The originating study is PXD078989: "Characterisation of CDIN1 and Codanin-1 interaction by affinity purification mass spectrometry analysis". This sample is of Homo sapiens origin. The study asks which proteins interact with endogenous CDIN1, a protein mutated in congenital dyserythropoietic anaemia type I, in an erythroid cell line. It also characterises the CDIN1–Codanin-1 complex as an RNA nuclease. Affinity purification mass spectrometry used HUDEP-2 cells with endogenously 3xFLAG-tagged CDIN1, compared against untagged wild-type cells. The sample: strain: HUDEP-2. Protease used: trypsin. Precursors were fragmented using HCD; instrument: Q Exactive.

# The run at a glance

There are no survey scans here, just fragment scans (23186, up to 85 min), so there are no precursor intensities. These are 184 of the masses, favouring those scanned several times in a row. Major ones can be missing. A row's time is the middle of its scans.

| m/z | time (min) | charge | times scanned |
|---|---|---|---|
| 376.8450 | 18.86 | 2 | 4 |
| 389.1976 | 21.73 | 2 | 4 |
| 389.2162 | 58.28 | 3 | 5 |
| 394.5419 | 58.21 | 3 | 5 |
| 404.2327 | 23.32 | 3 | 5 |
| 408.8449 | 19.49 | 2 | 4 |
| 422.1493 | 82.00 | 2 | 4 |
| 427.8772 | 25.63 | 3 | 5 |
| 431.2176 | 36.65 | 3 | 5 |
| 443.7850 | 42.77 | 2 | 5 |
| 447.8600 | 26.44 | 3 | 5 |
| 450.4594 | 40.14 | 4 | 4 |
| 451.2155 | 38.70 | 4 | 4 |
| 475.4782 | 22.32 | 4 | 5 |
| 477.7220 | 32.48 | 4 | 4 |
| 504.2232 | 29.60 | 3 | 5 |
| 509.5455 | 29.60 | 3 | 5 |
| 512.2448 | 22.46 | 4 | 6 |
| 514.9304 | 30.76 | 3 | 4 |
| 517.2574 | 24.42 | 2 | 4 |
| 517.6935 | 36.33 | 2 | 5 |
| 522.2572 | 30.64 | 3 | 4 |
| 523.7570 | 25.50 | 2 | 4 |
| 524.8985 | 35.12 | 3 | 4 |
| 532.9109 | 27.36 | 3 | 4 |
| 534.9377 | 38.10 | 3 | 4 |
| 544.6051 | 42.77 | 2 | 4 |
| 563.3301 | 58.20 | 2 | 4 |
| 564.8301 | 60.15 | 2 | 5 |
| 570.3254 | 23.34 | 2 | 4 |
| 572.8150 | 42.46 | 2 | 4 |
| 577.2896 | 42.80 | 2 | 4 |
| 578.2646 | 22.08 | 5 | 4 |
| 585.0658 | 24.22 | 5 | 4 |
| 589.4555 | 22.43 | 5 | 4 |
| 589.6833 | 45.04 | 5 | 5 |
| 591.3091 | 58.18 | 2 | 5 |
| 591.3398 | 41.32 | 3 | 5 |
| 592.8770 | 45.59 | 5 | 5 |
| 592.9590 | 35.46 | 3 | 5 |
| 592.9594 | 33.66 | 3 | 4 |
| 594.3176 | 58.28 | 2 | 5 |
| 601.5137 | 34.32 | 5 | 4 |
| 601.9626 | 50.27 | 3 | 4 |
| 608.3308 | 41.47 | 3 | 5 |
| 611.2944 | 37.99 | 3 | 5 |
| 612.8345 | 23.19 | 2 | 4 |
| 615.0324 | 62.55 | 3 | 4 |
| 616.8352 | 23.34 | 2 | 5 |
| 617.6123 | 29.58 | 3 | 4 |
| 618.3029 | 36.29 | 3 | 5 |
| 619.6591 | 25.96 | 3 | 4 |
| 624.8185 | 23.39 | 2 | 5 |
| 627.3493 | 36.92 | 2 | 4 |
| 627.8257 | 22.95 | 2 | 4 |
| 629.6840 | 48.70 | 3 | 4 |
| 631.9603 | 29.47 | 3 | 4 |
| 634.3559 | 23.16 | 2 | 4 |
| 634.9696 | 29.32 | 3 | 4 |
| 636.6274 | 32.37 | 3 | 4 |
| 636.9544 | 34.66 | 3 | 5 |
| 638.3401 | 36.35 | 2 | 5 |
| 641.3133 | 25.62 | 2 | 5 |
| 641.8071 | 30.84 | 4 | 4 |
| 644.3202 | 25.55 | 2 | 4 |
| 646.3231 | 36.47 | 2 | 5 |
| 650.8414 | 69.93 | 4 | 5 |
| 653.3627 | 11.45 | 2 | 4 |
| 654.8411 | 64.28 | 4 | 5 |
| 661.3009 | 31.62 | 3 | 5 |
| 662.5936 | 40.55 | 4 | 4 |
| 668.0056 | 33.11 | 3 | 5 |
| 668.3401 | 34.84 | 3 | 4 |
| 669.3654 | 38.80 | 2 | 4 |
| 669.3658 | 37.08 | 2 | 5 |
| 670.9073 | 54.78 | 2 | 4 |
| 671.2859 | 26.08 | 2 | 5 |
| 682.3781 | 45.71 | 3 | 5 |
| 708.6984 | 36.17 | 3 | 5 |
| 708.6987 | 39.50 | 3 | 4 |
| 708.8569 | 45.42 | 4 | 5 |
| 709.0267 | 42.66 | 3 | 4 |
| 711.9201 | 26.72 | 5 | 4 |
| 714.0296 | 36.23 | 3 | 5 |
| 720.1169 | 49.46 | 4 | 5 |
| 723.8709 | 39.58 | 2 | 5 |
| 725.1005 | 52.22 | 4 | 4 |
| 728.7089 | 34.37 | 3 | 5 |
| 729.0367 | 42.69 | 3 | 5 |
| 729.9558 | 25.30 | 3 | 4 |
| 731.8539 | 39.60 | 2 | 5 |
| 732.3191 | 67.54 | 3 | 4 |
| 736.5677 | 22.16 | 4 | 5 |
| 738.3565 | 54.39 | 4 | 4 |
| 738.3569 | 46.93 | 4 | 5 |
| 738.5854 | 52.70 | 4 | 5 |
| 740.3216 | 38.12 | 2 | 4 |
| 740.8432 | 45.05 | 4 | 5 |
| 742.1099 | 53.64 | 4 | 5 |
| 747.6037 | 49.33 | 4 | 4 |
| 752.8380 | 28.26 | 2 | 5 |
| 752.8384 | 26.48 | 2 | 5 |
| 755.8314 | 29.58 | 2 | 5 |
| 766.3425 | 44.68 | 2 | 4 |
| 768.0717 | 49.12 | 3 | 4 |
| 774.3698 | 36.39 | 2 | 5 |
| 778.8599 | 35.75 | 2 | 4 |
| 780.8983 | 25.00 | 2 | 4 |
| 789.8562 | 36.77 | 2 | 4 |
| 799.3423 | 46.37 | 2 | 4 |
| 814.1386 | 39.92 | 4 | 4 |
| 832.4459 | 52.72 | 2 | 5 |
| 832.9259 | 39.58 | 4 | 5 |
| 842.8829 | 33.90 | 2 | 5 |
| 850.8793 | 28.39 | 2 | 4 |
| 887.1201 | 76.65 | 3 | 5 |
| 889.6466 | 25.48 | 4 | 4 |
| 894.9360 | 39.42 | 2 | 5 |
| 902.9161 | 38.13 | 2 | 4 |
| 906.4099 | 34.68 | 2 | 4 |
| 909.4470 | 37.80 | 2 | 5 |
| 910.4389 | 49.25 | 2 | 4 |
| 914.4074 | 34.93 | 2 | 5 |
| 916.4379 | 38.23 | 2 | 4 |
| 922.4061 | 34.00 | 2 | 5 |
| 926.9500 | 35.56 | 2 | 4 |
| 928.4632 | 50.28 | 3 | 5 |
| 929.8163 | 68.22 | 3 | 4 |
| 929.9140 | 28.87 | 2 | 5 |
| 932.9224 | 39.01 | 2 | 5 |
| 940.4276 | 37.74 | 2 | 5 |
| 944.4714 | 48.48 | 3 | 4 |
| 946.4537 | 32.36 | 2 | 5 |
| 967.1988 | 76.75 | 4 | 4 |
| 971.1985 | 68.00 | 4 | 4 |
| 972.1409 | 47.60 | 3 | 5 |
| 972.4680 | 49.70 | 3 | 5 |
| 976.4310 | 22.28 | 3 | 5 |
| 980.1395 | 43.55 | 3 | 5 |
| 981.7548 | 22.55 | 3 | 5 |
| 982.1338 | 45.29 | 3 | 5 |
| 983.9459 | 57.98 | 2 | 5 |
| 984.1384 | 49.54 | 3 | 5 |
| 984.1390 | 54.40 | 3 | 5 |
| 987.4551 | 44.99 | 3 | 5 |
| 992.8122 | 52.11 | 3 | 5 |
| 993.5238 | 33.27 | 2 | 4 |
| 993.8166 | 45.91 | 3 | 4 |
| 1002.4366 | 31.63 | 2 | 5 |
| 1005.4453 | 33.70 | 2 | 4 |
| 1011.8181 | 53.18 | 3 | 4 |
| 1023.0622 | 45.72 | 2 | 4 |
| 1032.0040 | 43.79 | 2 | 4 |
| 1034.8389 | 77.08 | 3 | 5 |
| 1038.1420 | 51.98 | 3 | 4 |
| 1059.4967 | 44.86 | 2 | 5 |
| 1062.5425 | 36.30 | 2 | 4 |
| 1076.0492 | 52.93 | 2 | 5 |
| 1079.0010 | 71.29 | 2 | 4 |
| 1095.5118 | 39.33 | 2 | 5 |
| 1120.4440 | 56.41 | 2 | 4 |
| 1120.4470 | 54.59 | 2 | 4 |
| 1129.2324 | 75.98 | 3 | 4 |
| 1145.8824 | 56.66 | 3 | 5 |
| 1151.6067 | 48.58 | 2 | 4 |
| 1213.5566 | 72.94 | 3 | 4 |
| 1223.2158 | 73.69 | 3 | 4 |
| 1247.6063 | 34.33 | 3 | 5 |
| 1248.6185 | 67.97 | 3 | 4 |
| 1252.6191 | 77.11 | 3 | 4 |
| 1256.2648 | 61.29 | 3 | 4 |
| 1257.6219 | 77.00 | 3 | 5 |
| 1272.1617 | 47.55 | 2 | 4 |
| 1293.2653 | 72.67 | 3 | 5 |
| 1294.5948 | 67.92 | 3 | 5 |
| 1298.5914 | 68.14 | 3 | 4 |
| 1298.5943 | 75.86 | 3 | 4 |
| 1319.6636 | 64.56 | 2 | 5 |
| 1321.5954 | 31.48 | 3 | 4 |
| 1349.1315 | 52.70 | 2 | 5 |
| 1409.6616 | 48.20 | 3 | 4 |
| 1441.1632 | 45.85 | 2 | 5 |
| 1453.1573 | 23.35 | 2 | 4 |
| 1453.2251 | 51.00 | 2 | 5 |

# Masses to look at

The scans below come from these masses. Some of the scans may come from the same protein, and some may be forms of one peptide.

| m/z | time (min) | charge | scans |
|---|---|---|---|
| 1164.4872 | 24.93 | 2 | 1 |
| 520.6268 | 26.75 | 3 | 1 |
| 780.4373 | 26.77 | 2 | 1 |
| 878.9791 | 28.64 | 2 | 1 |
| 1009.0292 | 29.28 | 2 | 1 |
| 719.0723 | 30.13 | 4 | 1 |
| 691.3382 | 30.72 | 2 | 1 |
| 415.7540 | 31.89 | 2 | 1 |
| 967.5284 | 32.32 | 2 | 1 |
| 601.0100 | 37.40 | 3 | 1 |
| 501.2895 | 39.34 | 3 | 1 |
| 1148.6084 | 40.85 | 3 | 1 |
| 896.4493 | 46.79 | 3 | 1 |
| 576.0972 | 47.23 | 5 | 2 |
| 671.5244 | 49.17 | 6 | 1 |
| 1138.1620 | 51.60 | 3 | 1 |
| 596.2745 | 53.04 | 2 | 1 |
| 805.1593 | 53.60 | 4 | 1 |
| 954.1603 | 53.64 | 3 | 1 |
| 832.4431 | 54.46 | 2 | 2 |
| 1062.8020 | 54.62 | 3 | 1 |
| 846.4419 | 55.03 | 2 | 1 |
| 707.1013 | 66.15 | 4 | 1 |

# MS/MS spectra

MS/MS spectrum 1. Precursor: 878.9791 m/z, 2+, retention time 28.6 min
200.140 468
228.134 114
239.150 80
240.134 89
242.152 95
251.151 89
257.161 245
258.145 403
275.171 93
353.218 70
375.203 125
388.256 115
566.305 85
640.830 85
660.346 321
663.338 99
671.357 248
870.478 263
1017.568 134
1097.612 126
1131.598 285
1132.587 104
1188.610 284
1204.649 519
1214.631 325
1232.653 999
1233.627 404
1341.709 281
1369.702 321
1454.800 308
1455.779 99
Peptide: NLFERPLFNTHLQK
Confidence: almost certain
Interpreted peaks:
mz,ion
275.17,y2+
388.26,y3+
1097.61,y9+
228.13,b2+
375.20,b3+
660.35,b5+
870.48,b7+
1131.60,b9+
566.31,b9++
1232.65,b10+
1369.70,b11+
257.16,y2-H2O+
258.15,y2-NH3+
1214.63,b10-H2O+
200.14,a2+
1204.65,a10+
1341.71,a11+
242.15,internal-LQ
251.15,internal-HL

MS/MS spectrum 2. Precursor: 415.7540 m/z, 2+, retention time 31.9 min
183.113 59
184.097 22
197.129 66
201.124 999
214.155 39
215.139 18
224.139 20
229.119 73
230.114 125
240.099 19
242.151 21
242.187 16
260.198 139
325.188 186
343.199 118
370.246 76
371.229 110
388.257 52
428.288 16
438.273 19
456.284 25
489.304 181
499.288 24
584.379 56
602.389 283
Peptide: DILTQLK
Confidence: almost certain
Interpreted peaks:
mz,ion
260.20,y2+
388.26,y3+
489.30,y4+
602.39,y5+
229.12,b2+
242.19,y2-H2O+
370.25,y3-H2O+
371.23,y3-NH3+
584.38,y5-H2O+
201.12,a2+
197.13,internal-LT-H2O
214.16,internal-QL-CO
215.14,internal-LT
230.11,internal-TQ
242.15,internal-QL
325.19,internal-LTQ-H2O
343.20,internal-LTQ
456.28,internal-ILTQ

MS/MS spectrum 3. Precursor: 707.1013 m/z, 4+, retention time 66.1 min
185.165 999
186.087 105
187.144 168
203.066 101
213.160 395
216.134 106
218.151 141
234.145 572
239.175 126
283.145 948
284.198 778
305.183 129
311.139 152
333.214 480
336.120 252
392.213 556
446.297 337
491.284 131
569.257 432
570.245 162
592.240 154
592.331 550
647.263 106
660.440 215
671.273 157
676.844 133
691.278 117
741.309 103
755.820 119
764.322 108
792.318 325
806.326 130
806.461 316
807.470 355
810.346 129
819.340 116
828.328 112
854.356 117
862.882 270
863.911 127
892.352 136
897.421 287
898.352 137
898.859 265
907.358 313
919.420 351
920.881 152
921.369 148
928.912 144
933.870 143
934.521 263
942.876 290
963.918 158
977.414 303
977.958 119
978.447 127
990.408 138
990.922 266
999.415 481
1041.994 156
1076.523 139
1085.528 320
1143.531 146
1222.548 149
Peptide: GILVASDSGAVELWELDENETLIVSK, carrying a calcium ion in place of two protons (+37.947 Da) at an undetermined site
Confidence: about even
Interpreted peaks:
mz,ion
234.15,y2+
333.21,y3+
446.30,y4+
660.44,y6+
863.91,y14++
977.96,y16++
1041.99,y18++
1085.53,y19++
284.20,b3+
216.13,y2-H2O+
919.42,y15-H2O++
1076.52,y19-H2O++

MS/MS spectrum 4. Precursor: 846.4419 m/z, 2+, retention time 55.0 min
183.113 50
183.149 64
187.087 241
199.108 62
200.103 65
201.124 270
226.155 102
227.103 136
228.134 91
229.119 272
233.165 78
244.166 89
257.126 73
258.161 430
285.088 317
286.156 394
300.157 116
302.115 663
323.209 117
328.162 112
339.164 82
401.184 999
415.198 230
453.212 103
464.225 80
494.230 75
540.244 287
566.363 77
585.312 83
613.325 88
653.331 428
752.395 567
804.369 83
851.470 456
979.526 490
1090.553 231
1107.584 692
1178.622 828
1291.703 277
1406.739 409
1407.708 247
Peptide: VWDLAQQVVLSS(+27.99)YR
Confidence: more likely than not
Also possible: VWDLAQQVVLS(+27.99)SYR [less likely]
Interpreted peaks for the leading candidate:
mz,ion
453.21,y3+
540.24,y4+
653.33,y5+
752.40,y6+
851.47,y7+
979.53,y8+
1107.58,y9+
1178.62,y10+
1291.70,y11+
1406.74,y12+
286.16,b2+
401.18,b3+
585.31,b5+
1090.55,y9-NH3+
258.16,a2+
183.11,internal-LS-H2O
200.10,internal-AQ
201.12,internal-LS
228.13,internal-QV
229.12,internal-DL
257.13,internal-QQ
300.16,internal-DLA
302.12,internal-WD
328.16,internal-AQQ
415.20,internal-WDL

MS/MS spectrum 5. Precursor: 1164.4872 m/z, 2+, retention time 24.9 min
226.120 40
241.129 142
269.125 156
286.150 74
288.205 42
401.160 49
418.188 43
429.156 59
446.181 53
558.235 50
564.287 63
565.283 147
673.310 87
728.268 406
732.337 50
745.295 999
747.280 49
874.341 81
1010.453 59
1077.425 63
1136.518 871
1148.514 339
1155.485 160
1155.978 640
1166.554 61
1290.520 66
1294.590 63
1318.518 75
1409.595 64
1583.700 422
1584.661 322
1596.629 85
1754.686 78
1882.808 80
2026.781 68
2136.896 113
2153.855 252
Peptide: REC(+57.02)PSDEC(+57.02)GAGVFMASHFDR
Confidence: almost certain
Interpreted peaks:
mz,ion
732.34,y6+
1010.45,y8+
1166.55,y10+
1294.59,y12+
1583.70,y14+
1882.81,y17+
286.15,b2+
446.18,b3+
745.30,b6+
874.34,b7+
1318.52,b12+
1596.63,b14+
1754.69,b16+
2153.86,b19+
1077.43,b19++
1148.51,y10-H2O+
269.13,b2-NH3+
429.16,b3-NH3+
728.27,b6-NH3+
418.19,a3+
1290.52,a12+
1155.49,prec-H2O++
1155.98,prec-NH3++

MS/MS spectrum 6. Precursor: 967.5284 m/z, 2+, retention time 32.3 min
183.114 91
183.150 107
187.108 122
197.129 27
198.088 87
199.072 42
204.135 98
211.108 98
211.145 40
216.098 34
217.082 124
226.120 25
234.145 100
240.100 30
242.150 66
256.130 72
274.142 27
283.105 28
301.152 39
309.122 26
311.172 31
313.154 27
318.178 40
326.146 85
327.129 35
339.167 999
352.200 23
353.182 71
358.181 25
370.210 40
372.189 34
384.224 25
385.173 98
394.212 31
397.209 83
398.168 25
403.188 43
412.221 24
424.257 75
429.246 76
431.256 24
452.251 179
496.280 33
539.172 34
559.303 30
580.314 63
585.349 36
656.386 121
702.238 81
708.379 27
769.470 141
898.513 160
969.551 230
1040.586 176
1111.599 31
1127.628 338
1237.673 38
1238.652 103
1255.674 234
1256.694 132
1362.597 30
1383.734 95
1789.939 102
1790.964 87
Peptide: no confident match

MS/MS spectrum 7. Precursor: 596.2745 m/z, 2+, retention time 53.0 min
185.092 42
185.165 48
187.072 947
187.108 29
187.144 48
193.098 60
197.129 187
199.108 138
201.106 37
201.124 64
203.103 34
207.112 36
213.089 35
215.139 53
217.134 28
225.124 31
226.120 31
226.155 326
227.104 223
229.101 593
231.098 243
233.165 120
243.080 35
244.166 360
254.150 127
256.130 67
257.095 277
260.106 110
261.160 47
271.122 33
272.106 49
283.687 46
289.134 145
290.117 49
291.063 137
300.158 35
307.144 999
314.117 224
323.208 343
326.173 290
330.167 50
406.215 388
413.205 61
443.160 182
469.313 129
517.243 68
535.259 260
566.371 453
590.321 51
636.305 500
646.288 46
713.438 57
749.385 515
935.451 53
Peptide: C(+39.99)LGELTEVC(+57.02)K
Confidence: more likely than not
Interpreted peaks:
mz,ion
307.14,y2+
406.22,y3+
535.26,y4+
636.31,y5+
749.39,y6+
935.45,y8+
257.10,b2+
314.12,b3+
443.16,b4+
289.13,y2-H2O+
290.12,y2-NH3+
517.24,y4-H2O+
229.10,a2+
187.07,internal-GE
187.14,internal-LT-CO
197.13,internal-LT-H2O
203.10,internal-TE-CO
213.09,internal-TE-H2O
215.14,internal-LT
231.10,internal-TE
260.11,internal-VC(+57.02)
300.16,internal-LGE
330.17,internal-TEV

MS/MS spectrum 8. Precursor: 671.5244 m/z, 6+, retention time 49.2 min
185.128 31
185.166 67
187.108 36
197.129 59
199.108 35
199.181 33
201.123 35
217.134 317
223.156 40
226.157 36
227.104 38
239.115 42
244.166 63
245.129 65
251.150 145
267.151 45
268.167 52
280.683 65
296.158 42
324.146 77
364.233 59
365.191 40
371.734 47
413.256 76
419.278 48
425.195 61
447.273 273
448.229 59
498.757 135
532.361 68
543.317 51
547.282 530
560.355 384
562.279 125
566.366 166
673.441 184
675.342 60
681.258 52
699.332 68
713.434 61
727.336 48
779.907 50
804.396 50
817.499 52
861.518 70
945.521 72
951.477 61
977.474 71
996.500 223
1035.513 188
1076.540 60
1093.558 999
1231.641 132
Peptide: GVPVLHLISTPFPAVWHTPADTEVNLHPPTVHNLC(+57.02)R isolated at M+2
Confidence: about even
Interpreted peaks:
mz,ion
448.23,y3+
562.28,y4+
699.33,y5+
996.50,y8+
498.76,y8++
1093.56,y9+
547.28,y9++
365.19,y9+++
951.48,y16++
1035.51,y18++
1076.54,y9-NH3+
226.16,a3+
197.13,internal-VP
199.11,internal-TP
201.12,internal-IS
217.13,internal-PF-CO
223.16,internal-LH-CO
239.12,internal-HT
245.13,internal-PF
251.15,internal-LH
268.17,internal-PAV
296.16,internal-PPT
324.15,internal-WH
364.23,internal-LHL
425.20,internal-WHT
447.27,internal-PVLH
560.36,internal-PVLHL
673.44,internal-PVLHLI

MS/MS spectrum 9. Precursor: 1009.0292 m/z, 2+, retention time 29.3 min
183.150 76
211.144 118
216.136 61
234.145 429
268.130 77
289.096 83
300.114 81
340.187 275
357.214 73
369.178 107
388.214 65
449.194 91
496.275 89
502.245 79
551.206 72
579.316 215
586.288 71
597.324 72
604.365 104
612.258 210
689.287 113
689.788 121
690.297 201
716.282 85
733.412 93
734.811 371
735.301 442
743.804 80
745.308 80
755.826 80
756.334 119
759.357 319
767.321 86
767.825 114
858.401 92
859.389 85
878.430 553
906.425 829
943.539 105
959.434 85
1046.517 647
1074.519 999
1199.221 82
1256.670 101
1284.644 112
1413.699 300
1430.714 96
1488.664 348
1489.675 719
Peptide: C(+57.02)RVNSAAFPAPIEK(+27.99)TISK
Confidence: less likely
Also possible: C(+57.02)RVNSAAFPAPIEKT(+27.99)ISK [less likely]
Interpreted peaks for the leading candidate:
mz,ion
234.15,y2+
604.37,y5+
733.41,y6+
943.54,y8+
759.36,b7+
906.43,b8+
502.25,b9++
1074.52,b10+
586.29,b11++
1284.64,b12+
1413.70,b13+
216.14,y2-H2O+
300.11,b2-NH3+
388.21,a3+
878.43,a8+
1046.52,a10+
340.19,internal-PIE
496.28,internal-PIEK(+27.99)
597.32,internal-PIEK(+27.99)T

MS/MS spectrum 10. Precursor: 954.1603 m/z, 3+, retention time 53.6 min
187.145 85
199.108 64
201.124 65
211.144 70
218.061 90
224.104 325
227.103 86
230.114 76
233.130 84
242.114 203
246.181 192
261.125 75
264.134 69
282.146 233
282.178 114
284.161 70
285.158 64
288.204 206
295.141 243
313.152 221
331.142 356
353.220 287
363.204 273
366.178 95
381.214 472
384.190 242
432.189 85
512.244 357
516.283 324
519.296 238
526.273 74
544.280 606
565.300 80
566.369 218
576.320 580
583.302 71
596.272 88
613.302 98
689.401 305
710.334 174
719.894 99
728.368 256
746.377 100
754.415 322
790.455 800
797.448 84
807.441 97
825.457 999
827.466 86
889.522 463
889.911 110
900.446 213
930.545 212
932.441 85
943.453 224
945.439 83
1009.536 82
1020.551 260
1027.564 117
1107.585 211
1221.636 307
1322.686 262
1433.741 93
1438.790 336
Peptide: TTPPSVYPLAPGSAAQTNSMVTLGC(+57.02)LVK
Confidence: almost certain
Interpreted peaks:
mz,ion
246.18,y2+
519.30,y4+
576.32,y5+
689.40,y6+
790.46,y7+
889.52,y8+
1020.55,y9+
1107.59,y10+
1221.64,y11+
1322.69,y12+
1009.54,y20++
583.30,b6+
746.38,b7+
1027.56,b10+
1433.74,y13-NH3+
282.15,b3-H2O+
565.30,b6-H2O+
728.37,b7-H2O+
224.10,internal-PGS-H2O
230.11,internal-SAA
242.11,internal-PGS
284.16,internal-PSV
313.15,internal-APGS
331.14,internal-LGC(+57.02)
381.21,internal-PPSV
384.19,internal-PGSAA
432.19,internal-NSMV
512.24,internal-PGSAAQ
544.28,internal-PPSVY

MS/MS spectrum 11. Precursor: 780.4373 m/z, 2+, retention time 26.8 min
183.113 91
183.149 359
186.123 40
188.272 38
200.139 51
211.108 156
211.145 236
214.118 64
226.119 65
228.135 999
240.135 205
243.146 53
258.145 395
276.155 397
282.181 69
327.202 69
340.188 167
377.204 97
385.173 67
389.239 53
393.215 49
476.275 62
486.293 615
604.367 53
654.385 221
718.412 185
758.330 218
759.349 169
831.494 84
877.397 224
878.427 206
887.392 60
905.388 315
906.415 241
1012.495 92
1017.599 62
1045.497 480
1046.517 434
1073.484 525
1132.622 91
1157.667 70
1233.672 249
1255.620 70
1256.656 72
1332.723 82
Peptide: LNVTDSVINKVTEK
Confidence: almost certain
Interpreted peaks:
mz,ion
276.16,y2+
377.20,y3+
476.28,y4+
604.37,y5+
718.41,y6+
831.49,y7+
1017.60,y9+
1132.62,y10+
1233.67,y11+
1332.72,y12+
228.14,b2+
327.20,b3+
258.15,y2-H2O+
211.11,b2-NH3+
200.14,a2+

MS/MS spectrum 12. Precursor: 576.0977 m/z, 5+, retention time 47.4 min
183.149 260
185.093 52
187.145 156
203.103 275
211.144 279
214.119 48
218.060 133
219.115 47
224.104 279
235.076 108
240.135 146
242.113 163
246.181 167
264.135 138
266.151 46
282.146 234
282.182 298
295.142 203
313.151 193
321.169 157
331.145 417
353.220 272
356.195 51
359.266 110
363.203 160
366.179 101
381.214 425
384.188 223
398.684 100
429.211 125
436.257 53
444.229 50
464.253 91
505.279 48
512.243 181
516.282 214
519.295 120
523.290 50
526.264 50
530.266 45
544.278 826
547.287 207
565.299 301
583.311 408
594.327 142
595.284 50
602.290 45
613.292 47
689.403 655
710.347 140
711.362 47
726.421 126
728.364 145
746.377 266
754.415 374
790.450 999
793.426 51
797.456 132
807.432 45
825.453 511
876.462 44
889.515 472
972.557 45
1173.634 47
Against scan 10, this peptide measures about 15.99 Da heavier. The peaks in common include that scan's b6+, b7+, y2+, y4+, y6+, y7+ and y8+.
Peptide: TTPPSVYPLAPGSAAQTNSM(+15.99)VTLGC(+57.02)LVK
Confidence: highly likely
Interpreted peaks:
mz,ion
246.18,y2+
359.27,y3+
519.30,y4+
689.40,y6+
790.45,y7+
889.52,y8+
203.10,b2+
583.31,b6+
746.38,b7+
436.26,y8-H2O++
972.56,y9-CH4SO+
1173.63,y11-CH4SO+
185.09,b2-H2O+
282.15,b3-H2O+
565.30,b6-H2O+
728.36,b7-H2O+
224.10,internal-PGS-H2O
242.11,internal-PGS
282.18,internal-PLA
313.15,internal-APGS
331.15,internal-LGC(+57.02)
381.21,internal-PPSV
384.19,internal-PGSAA
444.23,internal-LGC(+57.02)L
512.24,internal-PGSAAQ
523.29,internal-PLAPGS
544.28,internal-PPSVY

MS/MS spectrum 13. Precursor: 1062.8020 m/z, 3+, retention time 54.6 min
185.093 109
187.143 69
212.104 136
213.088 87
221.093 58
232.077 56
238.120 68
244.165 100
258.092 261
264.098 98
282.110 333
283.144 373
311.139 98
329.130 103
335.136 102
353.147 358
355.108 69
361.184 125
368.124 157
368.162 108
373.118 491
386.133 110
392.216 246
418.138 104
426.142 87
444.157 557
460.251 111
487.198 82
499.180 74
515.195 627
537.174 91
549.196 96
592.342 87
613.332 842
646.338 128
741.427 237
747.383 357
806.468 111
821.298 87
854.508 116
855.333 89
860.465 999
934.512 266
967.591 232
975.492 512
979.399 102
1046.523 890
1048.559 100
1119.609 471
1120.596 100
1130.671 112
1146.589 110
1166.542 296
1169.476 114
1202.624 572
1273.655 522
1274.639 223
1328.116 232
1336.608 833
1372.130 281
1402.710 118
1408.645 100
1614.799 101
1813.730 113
Peptide: DPC(+57.02)AAPNEGFC(+57.02)SAGVQTEAGVADLTWVGER, carrying a sodium ion in place of a proton (+21.982 Da) at an undetermined site
Confidence: about even
Interpreted peaks:
mz,ion
361.18,y3+
460.25,y4+
646.34,y5+
747.38,y6+
860.47,y7+
975.49,y8+
1046.52,y9+
1202.62,y11+
1273.66,y12+
1166.54,y22++
1336.61,y25++
1372.13,y26++
213.09,b2+
373.12,b3+
444.16,b4+
515.20,b5+
855.33,b8+
355.11,b3-H2O+
426.14,b4-H2O+
185.09,a2+
487.20,a5+
212.10,internal-PN
232.08,internal-C(+57.02)A
258.09,internal-PC(+57.02)
283.14,internal-APN
329.13,internal-PC(+57.02)A

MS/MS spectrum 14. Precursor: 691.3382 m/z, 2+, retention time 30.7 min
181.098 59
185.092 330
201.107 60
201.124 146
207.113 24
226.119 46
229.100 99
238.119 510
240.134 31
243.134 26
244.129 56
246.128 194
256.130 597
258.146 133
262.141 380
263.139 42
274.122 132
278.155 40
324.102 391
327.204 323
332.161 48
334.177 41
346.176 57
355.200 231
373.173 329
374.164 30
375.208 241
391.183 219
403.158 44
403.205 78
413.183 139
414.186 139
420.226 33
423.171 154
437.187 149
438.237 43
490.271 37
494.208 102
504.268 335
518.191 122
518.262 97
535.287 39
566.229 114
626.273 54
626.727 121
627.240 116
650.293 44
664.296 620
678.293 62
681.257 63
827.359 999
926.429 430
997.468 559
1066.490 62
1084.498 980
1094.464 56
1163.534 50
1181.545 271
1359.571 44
Peptide: SLPSAVYC(+57.02)IEDK
Confidence: almost certain
Interpreted peaks:
mz,ion
262.14,y2+
391.18,y3+
504.27,y4+
664.30,y5+
827.36,y6+
414.19,y6++
926.43,y7+
997.47,y8+
1084.50,y9+
1181.55,y10+
201.12,b2+
244.13,y2-H2O+
373.17,y3-H2O+
1066.49,y9-H2O+
1163.53,y10-H2O+
438.24,b5-H2O+
185.09,internal-PS
238.12,internal-PSA-H2O
240.13,internal-SAV-H2O
243.13,internal-IE
246.13,internal-C(+57.02)I-CO
256.13,internal-PSA
258.15,internal-SAV
263.14,internal-VY
274.12,internal-C(+57.02)I
324.10,internal-YC(+57.02)
334.18,internal-AVY
355.20,internal-PSAV
423.17,internal-VYC(+57.02)
437.19,internal-YC(+57.02)I
494.21,internal-AVYC(+57.02)
518.19,internal-C(+57.02)IED
518.26,internal-PSAVY
566.23,internal-YC(+57.02)IE
678.29,internal-PSAVYC(+57.02)

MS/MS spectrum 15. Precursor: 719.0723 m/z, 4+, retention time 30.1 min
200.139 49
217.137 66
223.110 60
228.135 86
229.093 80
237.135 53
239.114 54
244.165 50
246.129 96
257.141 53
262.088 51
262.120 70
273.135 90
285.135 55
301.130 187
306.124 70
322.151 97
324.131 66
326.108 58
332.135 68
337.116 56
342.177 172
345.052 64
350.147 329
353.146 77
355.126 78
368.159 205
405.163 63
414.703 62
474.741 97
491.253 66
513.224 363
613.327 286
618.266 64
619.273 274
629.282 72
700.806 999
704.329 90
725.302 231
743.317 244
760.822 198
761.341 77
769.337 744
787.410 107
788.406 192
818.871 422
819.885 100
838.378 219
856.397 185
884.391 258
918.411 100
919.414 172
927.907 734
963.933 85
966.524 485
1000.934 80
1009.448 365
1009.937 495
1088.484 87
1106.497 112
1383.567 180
Peptide: ETHFNNLYSMVHYC(+57.02)ENITEC(+57.02)RR
Confidence: almost certain
Interpreted peaks:
mz,ion
491.25,y3+
246.13,y3++
474.74,y7++
700.81,y10++
769.34,y11++
513.22,y11+++
884.39,y13++
927.91,y14++
1009.45,y15++
368.16,b3+
629.28,b5+
743.32,b6+
856.40,b7+
1106.50,b9+
619.27,b10++
818.87,b13++
704.33,y5-NH3+
1383.57,y10-NH3+
760.82,y11-NH3++
919.41,y14-NH3++
1000.93,y15-NH3++
350.15,b3-H2O+
725.30,b6-H2O+
838.38,b7-H2O+
1088.48,b9-H2O+
200.14,internal-NL-CO
228.14,internal-NL
229.09,internal-NN
237.14,internal-VH
239.11,internal-TH
257.14,internal-HF-CO
262.12,internal-FN
273.14,internal-HY-CO
285.14,internal-HF
301.13,internal-HY
342.18,internal-NNL

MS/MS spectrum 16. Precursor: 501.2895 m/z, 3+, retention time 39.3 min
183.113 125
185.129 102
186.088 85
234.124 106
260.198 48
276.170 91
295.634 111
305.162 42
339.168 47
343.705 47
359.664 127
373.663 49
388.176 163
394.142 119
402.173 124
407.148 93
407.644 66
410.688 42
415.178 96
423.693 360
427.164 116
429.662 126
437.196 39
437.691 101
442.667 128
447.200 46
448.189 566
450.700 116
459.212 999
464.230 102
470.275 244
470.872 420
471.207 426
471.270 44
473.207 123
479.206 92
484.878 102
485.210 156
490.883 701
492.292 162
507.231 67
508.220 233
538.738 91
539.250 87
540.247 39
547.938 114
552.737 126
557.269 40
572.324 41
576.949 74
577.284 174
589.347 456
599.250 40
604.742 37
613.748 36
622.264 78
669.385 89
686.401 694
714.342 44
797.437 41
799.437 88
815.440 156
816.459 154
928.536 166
Peptide: IANFKIEPPGLFR
Confidence: almost certain
Interpreted peaks:
mz,ion
492.29,y4+
589.35,y5+
686.40,y6+
343.71,y6++
815.44,y7+
928.54,y8+
185.13,b2+
816.46,b7+
305.16,y2-NH3+
572.32,y5-NH3+
669.39,y6-NH3+
797.44,y7-H2O+
799.44,b7-NH3+

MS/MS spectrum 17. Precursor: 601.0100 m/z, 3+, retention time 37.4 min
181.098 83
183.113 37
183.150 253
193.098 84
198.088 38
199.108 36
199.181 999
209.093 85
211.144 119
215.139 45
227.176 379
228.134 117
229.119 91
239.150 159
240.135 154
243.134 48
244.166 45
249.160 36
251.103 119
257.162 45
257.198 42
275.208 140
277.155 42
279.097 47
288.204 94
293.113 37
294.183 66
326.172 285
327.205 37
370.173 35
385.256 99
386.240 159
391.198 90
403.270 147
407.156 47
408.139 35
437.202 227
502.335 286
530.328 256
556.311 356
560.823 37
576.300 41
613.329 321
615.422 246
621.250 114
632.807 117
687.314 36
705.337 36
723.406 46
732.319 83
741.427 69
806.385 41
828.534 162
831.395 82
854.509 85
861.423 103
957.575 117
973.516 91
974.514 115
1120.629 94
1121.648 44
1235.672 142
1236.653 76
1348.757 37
Peptide: LIEPLDYENVIVQKK
Confidence: almost certain
Interpreted peaks:
mz,ion
275.21,y2+
403.27,y3+
502.34,y4+
615.42,y5+
828.53,y7+
957.58,y8+
1120.63,y9+
560.82,y9++
1235.67,y10+
1348.76,y11+
723.41,y12++
227.18,b2+
257.20,y2-H2O+
385.26,y3-H2O+
386.24,y3-NH3+
199.18,a2+
326.17,internal-PLD
327.21,internal-NVI
407.16,internal-YEN
408.14,internal-DYE
732.32,internal-PLDYEN

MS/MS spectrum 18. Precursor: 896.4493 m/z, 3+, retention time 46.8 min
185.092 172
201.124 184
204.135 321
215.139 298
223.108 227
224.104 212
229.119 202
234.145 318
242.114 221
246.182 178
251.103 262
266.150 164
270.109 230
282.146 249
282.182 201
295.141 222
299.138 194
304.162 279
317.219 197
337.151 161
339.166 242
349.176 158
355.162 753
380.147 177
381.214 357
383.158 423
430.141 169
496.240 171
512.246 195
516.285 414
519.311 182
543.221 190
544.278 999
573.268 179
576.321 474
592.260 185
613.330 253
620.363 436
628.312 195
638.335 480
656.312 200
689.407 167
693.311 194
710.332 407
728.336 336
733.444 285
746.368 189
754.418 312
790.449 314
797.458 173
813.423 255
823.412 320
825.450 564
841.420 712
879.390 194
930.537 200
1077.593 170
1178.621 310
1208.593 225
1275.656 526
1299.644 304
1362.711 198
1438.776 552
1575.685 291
Peptide: ELNFSHLPSNSVSPGDC(+57.02)LLTTTLGK
Confidence: highly likely
Interpreted peaks:
mz,ion
204.14,y2+
317.22,y3+
519.31,y5+
620.36,y6+
733.44,y7+
1178.62,y11+
1275.66,y12+
638.34,y12++
1362.71,y13+
728.34,b6+
841.42,b7+
201.12,y4-NH3++
339.17,b3-H2O+
573.27,b5-H2O+
710.33,b6-H2O+
823.41,b7-H2O+
746.37,b14-H2O++
215.14,a2+
813.42,a7+
224.10,internal-SPG-H2O
242.11,internal-SPG
270.11,internal-PGD
430.14,internal-PGDC(+57.02)
543.22,internal-PGDC(+57.02)L
656.31,internal-PGDC(+57.02)LL

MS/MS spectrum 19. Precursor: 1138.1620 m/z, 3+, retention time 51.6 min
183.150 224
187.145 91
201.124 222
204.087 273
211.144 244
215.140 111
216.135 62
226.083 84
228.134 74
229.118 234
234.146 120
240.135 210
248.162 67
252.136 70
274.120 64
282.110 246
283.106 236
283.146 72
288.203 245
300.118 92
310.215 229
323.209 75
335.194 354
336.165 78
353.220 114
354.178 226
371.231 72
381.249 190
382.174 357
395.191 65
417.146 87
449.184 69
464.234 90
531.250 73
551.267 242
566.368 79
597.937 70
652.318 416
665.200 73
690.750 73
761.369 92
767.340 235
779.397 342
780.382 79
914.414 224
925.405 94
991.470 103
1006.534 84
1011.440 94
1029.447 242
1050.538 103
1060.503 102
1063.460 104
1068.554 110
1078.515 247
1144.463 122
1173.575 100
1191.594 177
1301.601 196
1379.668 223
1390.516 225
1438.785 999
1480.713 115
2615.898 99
Peptide: KLEFSSSPDSLSTINDWDDMDDFDTSETSK
Confidence: almost certain
Interpreted peaks:
mz,ion
234.15,y2+
335.19,y3+
464.23,y4+
551.27,y5+
652.32,y6+
767.34,y7+
914.41,y8+
1029.45,y9+
1144.46,y10+
1390.52,y12+
371.23,b3+
779.40,b7+
991.47,b9+
1078.52,b10+
1191.59,b11+
1379.67,b13+
216.14,y2-H2O+
1011.44,y9-H2O+
353.22,b3-H2O+
761.37,b7-H2O+
1060.50,b10-H2O+
531.25,b10-NH3++
1173.58,b11-H2O+
282.11,internal-SPD-H2O
300.12,internal-SPD

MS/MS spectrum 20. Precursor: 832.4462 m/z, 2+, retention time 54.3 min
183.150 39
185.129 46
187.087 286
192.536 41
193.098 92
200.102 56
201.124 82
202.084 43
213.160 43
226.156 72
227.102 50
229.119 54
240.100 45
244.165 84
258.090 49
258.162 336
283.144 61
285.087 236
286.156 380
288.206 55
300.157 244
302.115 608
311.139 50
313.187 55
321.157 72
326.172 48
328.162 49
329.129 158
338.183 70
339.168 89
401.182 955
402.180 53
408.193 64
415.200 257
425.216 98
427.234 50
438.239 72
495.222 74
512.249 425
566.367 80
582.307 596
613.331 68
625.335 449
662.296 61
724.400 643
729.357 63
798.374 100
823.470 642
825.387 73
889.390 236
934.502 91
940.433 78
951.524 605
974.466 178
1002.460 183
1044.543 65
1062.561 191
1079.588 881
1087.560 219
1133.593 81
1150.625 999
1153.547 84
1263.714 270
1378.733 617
Peptide: VWDLAQQVVLSSYR
Confidence: almost certain
Interpreted peaks:
mz,ion
338.18,y2+
425.22,y3+
512.25,y4+
625.34,y5+
724.40,y6+
823.47,y7+
951.52,y8+
1079.59,y9+
1150.63,y10+
1263.71,y11+
1378.73,y12+
286.16,b2+
401.18,b3+
321.16,y2-NH3+
408.19,y3-NH3+
495.22,y4-NH3+
934.50,y8-NH3+
1062.56,y9-NH3+
1133.59,y10-NH3+
258.16,a2+
185.13,internal-LA
200.10,internal-AQ
201.12,internal-LS
213.16,internal-VL
229.12,internal-DL
300.16,internal-DLA
302.12,internal-WD
313.19,internal-LAQ
328.16,internal-AQQ
415.20,internal-WDL
427.23,internal-AQQV

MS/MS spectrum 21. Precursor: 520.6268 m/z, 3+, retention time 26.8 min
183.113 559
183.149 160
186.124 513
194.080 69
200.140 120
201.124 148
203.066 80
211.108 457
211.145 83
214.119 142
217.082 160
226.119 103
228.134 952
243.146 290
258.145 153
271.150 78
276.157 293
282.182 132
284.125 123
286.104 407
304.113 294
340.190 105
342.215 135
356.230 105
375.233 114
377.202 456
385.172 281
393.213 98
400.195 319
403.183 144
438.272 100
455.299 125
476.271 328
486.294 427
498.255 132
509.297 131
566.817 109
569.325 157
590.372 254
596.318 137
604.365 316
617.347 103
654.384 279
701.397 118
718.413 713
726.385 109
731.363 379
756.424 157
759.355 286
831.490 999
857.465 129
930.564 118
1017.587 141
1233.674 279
The same neutral mass as scan 11, in a different charge state and at about the same time. Shared peaks include scan 11's y2+, y3+, y4+, y5+, y6+, y7+, y9+ and y11+.
Peptide: LNVTDSVINKVTEK
Confidence: almost certain
Interpreted peaks:
mz,ion
276.16,y2+
377.20,y3+
476.27,y4+
604.37,y5+
718.41,y6+
831.49,y7+
930.56,y8+
1017.59,y9+
509.30,y9++
566.82,y10++
1233.67,y11+
617.35,y11++
228.13,b2+
258.15,y2-H2O+
211.11,b2-NH3+
200.14,a2+
183.11,internal-VT-H2O
186.12,internal-NV-CO
201.12,internal-VT
203.07,internal-DS
214.12,internal-NV
217.08,internal-TD
243.15,internal-NK
286.10,internal-TDS-H2O
304.11,internal-TDS
342.22,internal-NKV
356.23,internal-INK
403.18,internal-VTDS
455.30,internal-VINK

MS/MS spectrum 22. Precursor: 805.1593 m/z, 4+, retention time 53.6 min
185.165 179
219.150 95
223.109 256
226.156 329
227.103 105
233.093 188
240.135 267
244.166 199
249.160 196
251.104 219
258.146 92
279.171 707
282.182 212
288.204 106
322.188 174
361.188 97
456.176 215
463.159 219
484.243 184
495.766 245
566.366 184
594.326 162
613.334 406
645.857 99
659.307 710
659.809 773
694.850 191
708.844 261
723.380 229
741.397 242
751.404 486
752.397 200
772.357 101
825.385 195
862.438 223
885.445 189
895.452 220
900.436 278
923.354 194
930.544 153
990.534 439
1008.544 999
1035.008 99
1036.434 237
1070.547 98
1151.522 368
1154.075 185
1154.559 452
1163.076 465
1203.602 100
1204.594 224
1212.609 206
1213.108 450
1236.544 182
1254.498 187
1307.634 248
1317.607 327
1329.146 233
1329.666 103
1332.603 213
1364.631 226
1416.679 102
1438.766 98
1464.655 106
Peptide: EKPKEEPGIPAILNESHPENDVYSYVLF isolated at M+3
Confidence: about even
Interpreted peaks:
mz,ion
279.17,y2+
258.15,b2+
895.45,b8+
1008.54,b9+
1163.08,b21++
1212.61,b22++
240.14,b2-H2O+
594.33,b5-H2O+
990.53,b9-H2O+
495.77,b9-H2O++
1154.08,b21-H2O++
1154.56,b21-NH3++
1203.60,b22-H2O++
1329.15,b24-NH3++
282.18,internal-IPA
456.18,internal-PEND
484.24,internal-PKEE
1213.11,b22++ isotope

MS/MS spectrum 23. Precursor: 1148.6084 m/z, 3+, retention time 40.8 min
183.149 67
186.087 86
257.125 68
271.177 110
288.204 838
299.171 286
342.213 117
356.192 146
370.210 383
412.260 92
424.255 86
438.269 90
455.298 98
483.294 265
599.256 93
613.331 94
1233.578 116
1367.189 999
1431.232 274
Peptide: GGALLAVKPLGPTAAFSASQIPSEREEAQYDLR isolated at M+1
Confidence: highly likely
Interpreted peaks:
mz,ion
288.20,y2+
1233.58,y22++
1367.19,y25++
1431.23,y26++
186.09,b3+
299.17,b4+
412.26,b5+
483.29,b6+
271.18,y2-NH3+
455.30,a6+

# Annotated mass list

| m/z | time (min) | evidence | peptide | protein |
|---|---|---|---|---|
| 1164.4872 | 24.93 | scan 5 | REC(+57.02)PSDEC(+57.02)GAGVFMASHFDR | RPS27A |
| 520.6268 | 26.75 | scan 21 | LNVTDSVINKVTEK | RIOK1 |
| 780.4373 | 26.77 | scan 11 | LNVTDSVINKVTEK | RIOK1 |
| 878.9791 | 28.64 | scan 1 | NLFERPLFNTHLQK | BLM |
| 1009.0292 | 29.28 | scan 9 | C(+57.02)RVNSAAFPAPIEK(+27.99)TISK (only a guess) | - |
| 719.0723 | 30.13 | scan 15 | ETHFNNLYSMVHYC(+57.02)ENITEC(+57.02)RR | BLM |
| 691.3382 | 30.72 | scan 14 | SLPSAVYC(+57.02)IEDK | SART1 |
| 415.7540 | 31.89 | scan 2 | DILTQLK | BLM |
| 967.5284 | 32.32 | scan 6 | unassigned | - |
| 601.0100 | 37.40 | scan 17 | LIEPLDYENVIVQKK | DOCK9 |
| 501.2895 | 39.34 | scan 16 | IANFKIEPPGLFR | TOP1 |
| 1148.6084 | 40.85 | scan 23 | GGALLAVKPLGPTAAFSASQIPSEREEAQYDLR isolated at M+1 | PIP5K1C |
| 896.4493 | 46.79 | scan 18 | ELNFSHLPSNSVSPGDC(+57.02)LLTTTLGK | BLM |
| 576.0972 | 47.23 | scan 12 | TTPPSVYPLAPGSAAQTNSM(+15.99)VTLGC(+57.02)LVK | - |
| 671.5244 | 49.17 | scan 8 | GVPVLHLISTPFPAVWHTPADTEVNLHPPTVHNLC(+57.02)R isolated at M+2 (uncertain) | QPCTL, if the peptide is right |
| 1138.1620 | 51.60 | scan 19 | KLEFSSSPDSLSTINDWDDMDDFDTSETSK | BLM |
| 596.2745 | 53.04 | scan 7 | C(+39.99)LGELTEVC(+57.02)K (uncertain) | BLM, if the peptide is right |
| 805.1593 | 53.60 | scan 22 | EKPKEEPGIPAILNESHPENDVYSYVLF isolated at M+3 (uncertain) | HEMGN, if the peptide is right |
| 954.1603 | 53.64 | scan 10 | TTPPSVYPLAPGSAAQTNSMVTLGC(+57.02)LVK | - |
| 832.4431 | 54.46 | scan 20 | VWDLAQQVVLSSYR | WDR77 |
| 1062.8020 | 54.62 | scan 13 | DPC(+57.02)AAPNEGFC(+57.02)SAGVQTEAGVADLTWVGER and a sodium ion in place of a proton (+21.982 Da), position not fixed by the fragments (only a guess) | WDR77, if the peptide is right |
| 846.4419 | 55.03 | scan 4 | VWDLAQQVVLSS(+27.99)YR (site uncertain) | WDR77 |
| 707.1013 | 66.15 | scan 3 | GILVASDSGAVELWELDENETLIVSK with a calcium ion in place of two protons (+37.947 Da); the site is not settled (only a guess) | WDR77, if the peptide is right |

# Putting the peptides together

- Scans 1, 2, 15, 18 and 19: 5 peptides of RecQ-like DNA helicase BLM (BLM, P54132). These scans cover residues 138-167, 452-476, 485-498, 840-846 and 1017-1038 of its 1417 residues. Scan 7 may belong here too.